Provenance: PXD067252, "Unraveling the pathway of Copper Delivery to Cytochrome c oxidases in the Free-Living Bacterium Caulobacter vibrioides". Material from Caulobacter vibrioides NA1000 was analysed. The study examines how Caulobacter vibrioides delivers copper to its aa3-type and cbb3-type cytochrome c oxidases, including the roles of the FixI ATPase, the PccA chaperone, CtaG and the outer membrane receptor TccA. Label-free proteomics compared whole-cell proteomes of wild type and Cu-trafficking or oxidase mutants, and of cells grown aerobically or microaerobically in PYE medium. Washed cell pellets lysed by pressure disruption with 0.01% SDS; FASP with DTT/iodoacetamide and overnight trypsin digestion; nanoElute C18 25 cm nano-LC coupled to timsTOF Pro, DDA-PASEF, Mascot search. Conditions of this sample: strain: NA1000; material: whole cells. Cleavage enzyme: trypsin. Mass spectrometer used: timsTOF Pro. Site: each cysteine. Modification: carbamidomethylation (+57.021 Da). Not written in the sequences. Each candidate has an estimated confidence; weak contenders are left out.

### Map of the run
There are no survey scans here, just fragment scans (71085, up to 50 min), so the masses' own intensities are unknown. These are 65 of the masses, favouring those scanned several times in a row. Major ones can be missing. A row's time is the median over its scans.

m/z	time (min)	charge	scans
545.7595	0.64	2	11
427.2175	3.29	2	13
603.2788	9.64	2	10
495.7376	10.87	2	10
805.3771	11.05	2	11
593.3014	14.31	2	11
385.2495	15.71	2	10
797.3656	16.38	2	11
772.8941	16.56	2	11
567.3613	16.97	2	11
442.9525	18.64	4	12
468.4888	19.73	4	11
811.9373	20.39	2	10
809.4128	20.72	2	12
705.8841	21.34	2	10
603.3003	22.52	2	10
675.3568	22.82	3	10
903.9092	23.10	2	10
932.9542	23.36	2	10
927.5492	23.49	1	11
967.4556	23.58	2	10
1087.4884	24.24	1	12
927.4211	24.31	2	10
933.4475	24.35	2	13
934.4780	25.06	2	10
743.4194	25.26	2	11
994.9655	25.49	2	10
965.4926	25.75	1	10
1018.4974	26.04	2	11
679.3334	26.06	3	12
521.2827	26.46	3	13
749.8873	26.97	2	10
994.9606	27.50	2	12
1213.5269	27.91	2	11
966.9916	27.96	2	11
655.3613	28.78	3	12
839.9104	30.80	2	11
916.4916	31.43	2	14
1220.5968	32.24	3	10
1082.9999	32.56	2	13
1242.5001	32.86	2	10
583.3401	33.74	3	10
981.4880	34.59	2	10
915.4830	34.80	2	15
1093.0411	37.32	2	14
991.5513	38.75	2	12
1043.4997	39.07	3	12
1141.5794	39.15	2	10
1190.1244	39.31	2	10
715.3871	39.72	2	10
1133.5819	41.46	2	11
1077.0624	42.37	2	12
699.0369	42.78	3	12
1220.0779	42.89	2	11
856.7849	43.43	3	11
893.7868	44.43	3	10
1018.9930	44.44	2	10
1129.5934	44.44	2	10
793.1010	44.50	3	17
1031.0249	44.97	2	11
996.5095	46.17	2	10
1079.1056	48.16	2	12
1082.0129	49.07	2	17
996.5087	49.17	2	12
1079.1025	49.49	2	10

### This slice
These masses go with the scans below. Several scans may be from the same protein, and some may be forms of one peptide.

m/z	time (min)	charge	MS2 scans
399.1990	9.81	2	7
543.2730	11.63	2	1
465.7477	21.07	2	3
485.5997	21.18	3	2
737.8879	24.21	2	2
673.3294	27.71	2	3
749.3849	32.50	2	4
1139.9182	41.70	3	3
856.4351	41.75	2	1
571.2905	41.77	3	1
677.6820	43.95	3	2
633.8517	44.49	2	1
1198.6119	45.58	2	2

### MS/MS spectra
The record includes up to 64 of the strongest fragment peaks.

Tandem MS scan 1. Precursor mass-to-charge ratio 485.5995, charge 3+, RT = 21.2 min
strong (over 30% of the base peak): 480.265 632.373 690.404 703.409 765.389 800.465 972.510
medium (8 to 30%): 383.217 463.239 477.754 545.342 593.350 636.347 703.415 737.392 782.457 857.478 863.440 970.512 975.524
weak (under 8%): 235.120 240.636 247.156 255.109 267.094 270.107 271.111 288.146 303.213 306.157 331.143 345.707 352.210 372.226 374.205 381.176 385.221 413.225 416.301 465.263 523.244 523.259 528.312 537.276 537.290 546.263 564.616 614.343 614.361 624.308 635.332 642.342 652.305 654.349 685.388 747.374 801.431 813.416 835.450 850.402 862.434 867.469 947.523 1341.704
Interpretation: LDRPPGEPLPHAR (99%)
Protein: TetR-family transcriptional regulator (CCNA_00811, A0A0H3C7V1)
Fragment annotation:
* 383.217 = y3
* 480.265 = y4
* 240.636 = y4^2+
* 593.350 = y5
* 690.404 = y6
* 345.707 = y6^2+
* 1341.704 = y12
* 385.221 = b3
* 636.347 = b6
* 765.389 = b7
* 862.434 = b8
* 975.524 = b9
* 463.239 = y4-NH3
* 801.431 = y7-H2O
* 747.374 = b7-H2O
* 737.392 = a7
* 235.120 = internal-PH
* 306.157 = internal-PHA
* 381.176 = internal-PPGE

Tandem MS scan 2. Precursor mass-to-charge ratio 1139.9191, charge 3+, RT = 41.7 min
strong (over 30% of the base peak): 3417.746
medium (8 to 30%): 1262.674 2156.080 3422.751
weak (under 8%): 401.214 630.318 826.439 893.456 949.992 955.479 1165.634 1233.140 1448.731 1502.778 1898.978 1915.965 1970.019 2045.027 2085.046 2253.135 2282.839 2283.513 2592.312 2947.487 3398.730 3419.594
Interpretation: ISYRPGGVTAMIQGAPDALADAPPIEPVSAAPER (90%)
Protein: histidine kinase (CCNA_03675, A0A0H3CCT3)
Fragment annotation:
* 401.214 = y3
* 630.318 = y6
* 826.439 = y8
* 955.479 = y9
* 1262.674 = y12
* 1448.731 = y14
* 1915.965 = y19
* 1502.778 = b15
* 893.456 = b18^2+
* 1898.978 = b19
* 949.992 = b19^2+
* 1970.019 = b20
* 2085.046 = b21
* 2156.080 = b22
* 2253.135 = b23
* 2592.312 = b26
* 3417.746 = parent

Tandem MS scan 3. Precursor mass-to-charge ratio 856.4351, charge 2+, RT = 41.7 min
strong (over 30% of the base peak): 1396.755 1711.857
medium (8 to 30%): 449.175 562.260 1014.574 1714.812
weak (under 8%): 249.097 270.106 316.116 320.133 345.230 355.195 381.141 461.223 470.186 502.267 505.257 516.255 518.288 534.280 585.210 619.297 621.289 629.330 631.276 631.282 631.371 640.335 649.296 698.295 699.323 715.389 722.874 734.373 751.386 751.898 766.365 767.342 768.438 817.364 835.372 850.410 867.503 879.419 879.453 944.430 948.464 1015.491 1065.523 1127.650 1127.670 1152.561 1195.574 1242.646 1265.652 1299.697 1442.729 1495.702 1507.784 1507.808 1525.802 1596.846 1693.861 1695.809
Interpretation: DAEPGDIFVHIETLR (99%)
Protein: Cold shock protein cspD (cspD, A0A0H3C7D5)
Fragment annotation:
* 518.288 = y4
* 631.371 = y5
* 768.438 = y6
* 867.503 = y7
* 1014.574 = y8
* 1127.650 = y9
* 1299.697 = y11
* 1396.755 = y12
* 1525.802 = y13
* 1596.846 = y14
* 316.116 = b3
* 470.186 = b5
* 585.210 = b6
* 698.295 = b7
* 944.430 = b9
* 1507.784 = y13-H2O
* 1711.857 = parent
* 270.106 = internal-PGD
* 629.330 = internal-PGDIFV

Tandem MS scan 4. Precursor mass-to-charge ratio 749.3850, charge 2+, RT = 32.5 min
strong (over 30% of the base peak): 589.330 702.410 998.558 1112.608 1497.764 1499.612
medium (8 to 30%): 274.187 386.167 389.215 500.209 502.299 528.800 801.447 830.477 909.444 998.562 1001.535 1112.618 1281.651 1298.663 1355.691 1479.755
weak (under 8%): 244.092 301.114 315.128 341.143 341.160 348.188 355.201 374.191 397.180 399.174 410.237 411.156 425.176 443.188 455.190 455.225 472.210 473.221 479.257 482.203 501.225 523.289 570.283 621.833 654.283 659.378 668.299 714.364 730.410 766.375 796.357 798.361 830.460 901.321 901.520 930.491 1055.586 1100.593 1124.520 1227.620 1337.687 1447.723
Interpretation: AAGGEGGPAQLSIDVR (99%)
Protein: Probable peptidoglycan D,D-transpeptidase FtsI (ftsI, B8H0A0)
Fragment annotation:
* 274.187 = y2
* 389.215 = y3
* 502.299 = y4
* 589.330 = y5
* 702.410 = y6
* 830.477 = y7
* 901.520 = y8
* 998.562 = y9
* 1055.586 = y10
* 1112.608 = y11
* 1298.663 = y13
* 1355.691 = y14
* 386.167 = b5
* 443.188 = b6
* 500.209 = b7
* 668.299 = b9
* 796.357 = b10
* 909.444 = b11
* 1281.651 = y13-NH3
* 1337.687 = y14-H2O
* 425.176 = b6-H2O
* 482.203 = b7-H2O
* 1497.764 = parent
* 244.092 = internal-GGE
* 301.114 = internal-GGEG
* 315.128 = internal-AGGE
* 341.143 = internal-EGGP
* 410.237 = internal-PAQL

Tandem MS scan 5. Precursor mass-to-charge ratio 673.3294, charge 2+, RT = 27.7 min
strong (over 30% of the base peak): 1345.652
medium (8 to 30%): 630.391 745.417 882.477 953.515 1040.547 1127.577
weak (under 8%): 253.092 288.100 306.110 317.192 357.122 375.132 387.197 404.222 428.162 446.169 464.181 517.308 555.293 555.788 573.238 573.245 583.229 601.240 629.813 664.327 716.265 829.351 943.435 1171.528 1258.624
Interpretation: SMSSAHDLLSAAR (99%)
Protein: histidine kinase (CCNA_03675, A0A0H3CCT3)
Fragment annotation:
* 317.192 = y3
* 404.222 = y4
* 517.308 = y5
* 630.391 = y6
* 745.417 = y7
* 882.477 = y8
* 953.515 = y9
* 1040.547 = y10
* 1127.577 = y11
* 1258.624 = y12
* 629.813 = y12^2+
* 306.110 = b3
* 464.181 = b5
* 601.240 = b6
* 716.265 = b7
* 829.351 = b8
* 1171.528 = b12
* 387.197 = y4-NH3
* 555.293 = y11-H2O^2+
* 288.100 = b3-H2O
* 375.132 = b4-H2O
* 446.169 = b5-H2O
* 583.229 = b6-H2O
* 573.245 = a6
* 664.327 = parent-H2O^2+
* 1345.652 = parent
* 253.092 = internal-HD

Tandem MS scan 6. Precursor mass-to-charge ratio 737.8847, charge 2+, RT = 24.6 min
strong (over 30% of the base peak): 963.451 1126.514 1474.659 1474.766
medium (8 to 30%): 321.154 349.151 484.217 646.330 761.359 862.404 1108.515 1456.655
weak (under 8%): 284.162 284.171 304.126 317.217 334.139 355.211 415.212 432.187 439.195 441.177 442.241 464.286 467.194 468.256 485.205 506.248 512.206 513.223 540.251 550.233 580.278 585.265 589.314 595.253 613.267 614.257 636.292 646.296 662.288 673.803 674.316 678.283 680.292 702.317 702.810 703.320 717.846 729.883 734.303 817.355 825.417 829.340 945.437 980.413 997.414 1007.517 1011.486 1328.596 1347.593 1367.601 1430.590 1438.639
Interpretation: RPVDTQGAADFAVK (90%)
Protein: TetR-family transcriptional regulator (CCNA_00811, A0A0H3C7V1)
Fragment annotation:
* 317.217 = y3
* 464.286 = y4
* 1007.517 = y10
* 468.256 = b4
* 825.417 = b8
* 1011.486 = b10
* 506.248 = b10^2+
* 1474.766 = parent

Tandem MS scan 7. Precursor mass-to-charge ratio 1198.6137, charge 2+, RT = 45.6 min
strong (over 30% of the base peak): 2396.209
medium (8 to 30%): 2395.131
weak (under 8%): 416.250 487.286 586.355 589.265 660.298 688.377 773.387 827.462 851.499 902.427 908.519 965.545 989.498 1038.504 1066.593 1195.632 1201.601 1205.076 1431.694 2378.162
Interpretation: TPEGGFALEWLETGGPPAVAPATK (99%)
Protein: histidine kinase (CCNA_03675, A0A0H3CCT3)
Fragment annotation:
* 416.250 = y4
* 487.286 = y5
* 586.355 = y6
* 851.499 = y9
* 908.519 = y10
* 965.545 = y11
* 1066.593 = y12
* 1195.632 = y13
* 589.265 = b6
* 660.298 = b7
* 773.387 = b8
* 902.427 = b9
* 1201.601 = b11
* 1431.694 = b13
* 2396.209 = parent

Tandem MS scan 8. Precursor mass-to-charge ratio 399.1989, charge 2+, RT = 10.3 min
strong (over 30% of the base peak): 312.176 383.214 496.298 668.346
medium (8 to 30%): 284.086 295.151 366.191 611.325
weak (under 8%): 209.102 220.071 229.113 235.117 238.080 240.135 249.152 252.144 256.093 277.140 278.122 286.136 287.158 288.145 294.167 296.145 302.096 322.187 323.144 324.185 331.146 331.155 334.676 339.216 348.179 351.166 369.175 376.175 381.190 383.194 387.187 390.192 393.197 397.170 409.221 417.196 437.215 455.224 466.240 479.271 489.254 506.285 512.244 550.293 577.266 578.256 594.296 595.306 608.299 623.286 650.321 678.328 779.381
Interpretation: EGDLAHR (99%)
Protein: histidine kinase (CCNA_03675, A0A0H3CCT3)
Fragment annotation:
* 312.176 = y2
* 383.214 = y3
* 496.298 = y4
* 611.325 = y5
* 668.346 = y6
* 334.676 = y6^2+
* 302.096 = b3
* 294.167 = y2-H2O
* 295.151 = y2-NH3
* 366.191 = y3-NH3
* 479.271 = y4-NH3
* 594.296 = y5-NH3
* 284.086 = b3-H2O
* 397.170 = b4-H2O
* 390.192 = parent-H2O^2+
* 209.102 = internal-AH
* 322.187 = internal-LAH
* 437.215 = internal-DLAH

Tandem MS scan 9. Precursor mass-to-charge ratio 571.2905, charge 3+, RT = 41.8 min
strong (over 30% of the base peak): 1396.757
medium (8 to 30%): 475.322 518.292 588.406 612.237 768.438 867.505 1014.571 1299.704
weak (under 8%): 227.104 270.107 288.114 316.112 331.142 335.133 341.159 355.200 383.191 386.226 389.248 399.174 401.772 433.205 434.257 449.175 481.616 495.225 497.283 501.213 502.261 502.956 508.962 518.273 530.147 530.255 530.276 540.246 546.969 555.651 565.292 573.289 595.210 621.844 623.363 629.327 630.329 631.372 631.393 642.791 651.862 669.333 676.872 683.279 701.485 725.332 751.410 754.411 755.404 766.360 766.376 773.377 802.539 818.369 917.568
The same neutral mass as scan 3, at another charge and at about the same time. The peaks in common include scan 3's b3, y4, y5, y6, y7, y8, y11 and y12.
Interpretation: DAEPGDIFVHIETLR (99%)
Protein: Cold shock protein cspD (cspD, A0A0H3C7D5)
Fragment annotation:
* 389.248 = y3
* 518.292 = y4
* 631.372 = y5
* 768.438 = y6
* 867.505 = y7
* 434.257 = y7^2+
* 1014.571 = y8
* 621.844 = y10^2+
* 1299.704 = y11
* 1396.757 = y12
* 316.112 = b3
* 751.410 = y6-NH3
* 288.114 = a3
* 565.292 = parent-H2O^3+
* 227.104 = internal-EP
* 270.107 = internal-PGD
* 383.191 = internal-PGDI
* 433.205 = internal-GDIF
* 497.283 = internal-IFVH
* 629.327 = internal-PGDIFV

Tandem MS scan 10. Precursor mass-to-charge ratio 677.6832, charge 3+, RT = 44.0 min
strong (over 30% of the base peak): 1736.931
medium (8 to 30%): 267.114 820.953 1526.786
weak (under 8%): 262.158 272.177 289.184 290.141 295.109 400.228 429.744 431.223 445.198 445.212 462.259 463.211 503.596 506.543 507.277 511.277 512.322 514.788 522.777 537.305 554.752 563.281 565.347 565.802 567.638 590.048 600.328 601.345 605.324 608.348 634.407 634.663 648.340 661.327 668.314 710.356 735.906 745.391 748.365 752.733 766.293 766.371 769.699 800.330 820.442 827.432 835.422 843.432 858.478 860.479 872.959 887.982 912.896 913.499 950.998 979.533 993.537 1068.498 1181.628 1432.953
Interpretation: MYPLGPTAAHLIGFVDSGGK (90%)
Protein: Probable peptidoglycan D,D-transpeptidase FtsI (ftsI, B8H0A0)
Fragment annotation:
* 463.211 = y5
* 766.371 = y8
* 1526.786 = y16
* 820.442 = y17^2+
* 1736.931 = y18
* 295.109 = b2
* 445.198 = y5-H2O
* 748.365 = y8-H2O
* 431.223 = y9-H2O^2+
* 267.114 = a2

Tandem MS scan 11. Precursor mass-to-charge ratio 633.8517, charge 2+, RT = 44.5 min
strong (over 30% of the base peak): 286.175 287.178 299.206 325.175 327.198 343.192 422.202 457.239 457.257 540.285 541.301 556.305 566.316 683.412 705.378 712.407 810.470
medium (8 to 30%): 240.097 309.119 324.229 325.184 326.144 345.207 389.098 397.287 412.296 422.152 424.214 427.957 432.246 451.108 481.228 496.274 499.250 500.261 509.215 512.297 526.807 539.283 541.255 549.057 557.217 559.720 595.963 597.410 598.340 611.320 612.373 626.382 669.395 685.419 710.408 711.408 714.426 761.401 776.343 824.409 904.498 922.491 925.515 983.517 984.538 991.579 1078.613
Interpretation: GLGVVDGIVNGPGL (90%)
Protein: histidine kinase (CCNA_03675, A0A0H3CCT3)
Fragment annotation:
* 286.175 = y3
* 343.192 = y4
* 457.239 = y5
* 556.305 = y6
* 669.395 = y7
* 327.198 = b4
* 541.301 = b6
* 711.408 = b8
* 810.470 = b9
* 325.184 = y4-H2O
* 539.283 = y6-NH3
* 824.409 = y9-NH3
* 922.491 = y10-H2O
* 299.206 = a4
* 326.144 = internal-NGPG

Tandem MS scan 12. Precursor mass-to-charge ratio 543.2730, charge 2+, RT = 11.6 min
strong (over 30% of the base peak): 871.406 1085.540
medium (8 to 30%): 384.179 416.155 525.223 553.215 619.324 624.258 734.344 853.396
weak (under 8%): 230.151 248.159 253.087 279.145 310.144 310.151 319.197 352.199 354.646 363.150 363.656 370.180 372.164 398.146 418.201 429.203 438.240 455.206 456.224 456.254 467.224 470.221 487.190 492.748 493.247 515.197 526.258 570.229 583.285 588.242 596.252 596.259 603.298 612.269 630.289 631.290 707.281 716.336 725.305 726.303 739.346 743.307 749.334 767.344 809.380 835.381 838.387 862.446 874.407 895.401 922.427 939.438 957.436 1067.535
Interpretation: TIHDYHATK (99%)
Protein: Probable peptidoglycan D,D-transpeptidase FtsI (ftsI, B8H0A0)
Fragment annotation:
* 248.159 = y2
* 319.197 = y3
* 456.254 = y4
* 619.324 = y5
* 734.344 = y6
* 871.406 = y7
* 492.748 = y8^2+
* 352.199 = b3
* 467.224 = b4
* 630.289 = b5
* 767.344 = b6
* 384.179 = b6^2+
* 838.387 = b7
* 939.438 = b8
* 470.221 = b8^2+
* 230.151 = y2-H2O
* 438.240 = y4-H2O
* 716.336 = y6-H2O
* 853.396 = y7-H2O
* 612.269 = b5-H2O
* 749.334 = b6-H2O
* 1085.540 = parent
* 310.151 = internal-HAT
* 372.164 = internal-YHA
* 416.155 = internal-HDY
* 553.215 = internal-HDYH
* 493.247 = y8^2+ M+1

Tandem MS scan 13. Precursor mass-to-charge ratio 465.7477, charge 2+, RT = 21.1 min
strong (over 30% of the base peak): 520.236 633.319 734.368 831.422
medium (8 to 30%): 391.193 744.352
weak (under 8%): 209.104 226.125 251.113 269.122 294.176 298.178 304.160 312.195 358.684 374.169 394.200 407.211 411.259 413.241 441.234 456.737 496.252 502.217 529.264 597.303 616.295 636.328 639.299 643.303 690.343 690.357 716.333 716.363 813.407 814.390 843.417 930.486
Interpretation: VPTLESER (99%)
Protein: histidine kinase (CCNA_03675, A0A0H3CCT3)
Fragment annotation:
* 304.160 = y2
* 391.193 = y3
* 520.236 = y4
* 633.319 = y5
* 734.368 = y6
* 831.422 = y7
* 298.178 = b3
* 411.259 = b4
* 374.169 = y3-NH3
* 616.295 = y5-NH3
* 716.363 = y6-H2O
* 358.684 = y6-H2O^2+
* 813.407 = y7-H2O
* 814.390 = y7-NH3
* 407.211 = y7-H2O^2+
* 456.737 = parent-H2O^2+
* 930.486 = parent
* 441.234 = internal-PTLE

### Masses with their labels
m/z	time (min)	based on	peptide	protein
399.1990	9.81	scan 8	EGDLAHR	histidine kinase (A0A0H3CCT3)
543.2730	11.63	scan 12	TIHDYHATK	ftsI
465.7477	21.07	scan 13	VPTLESER	histidine kinase (A0A0H3CCT3)
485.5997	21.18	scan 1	LDRPPGEPLPHAR	TetR-family transcriptional regulator (A0A0H3C7V1)
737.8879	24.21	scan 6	RPVDTQGAADFAVK	TetR-family transcriptional regulator (A0A0H3C7V1)
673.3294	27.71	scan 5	SMSSAHDLLSAAR	histidine kinase (A0A0H3CCT3)
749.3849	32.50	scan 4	AAGGEGGPAQLSIDVR	ftsI
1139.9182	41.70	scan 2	ISYRPGGVTAMIQGAPDALADAPPIEPVSAAPER	histidine kinase (A0A0H3CCT3)
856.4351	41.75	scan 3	DAEPGDIFVHIETLR	cspD
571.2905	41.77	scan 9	DAEPGDIFVHIETLR	cspD
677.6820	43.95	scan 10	MYPLGPTAAHLIGFVDSGGK	ftsI
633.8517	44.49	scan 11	GLGVVDGIVNGPGL	histidine kinase (A0A0H3CCT3)
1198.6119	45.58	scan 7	TPEGGFALEWLETGGPPAVAPATK	histidine kinase (A0A0H3CCT3)

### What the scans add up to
- Scans 1 and 6: 2 peptides of TetR-family transcriptional regulator (CCNA_00811, A0A0H3C7V1). These scans cover residues 122-134 and 186-199 of its 211 residues.
- Scans 2, 5, 7, 8, 11 and 13: 6 peptides of histidine kinase (CCNA_03675, A0A0H3CCT3). These scans cover residues 22-35, 77-83, 145-152, 321-333, 403-426 and 447-480 of its 612 residues.
- Scans 4, 10 and 12: 3 peptides of Probable peptidoglycan D,D-transpeptidase FtsI (ftsI, B8H0A0). These scans cover residues 178-197, 213-228 and 330-338 of its 589 residues.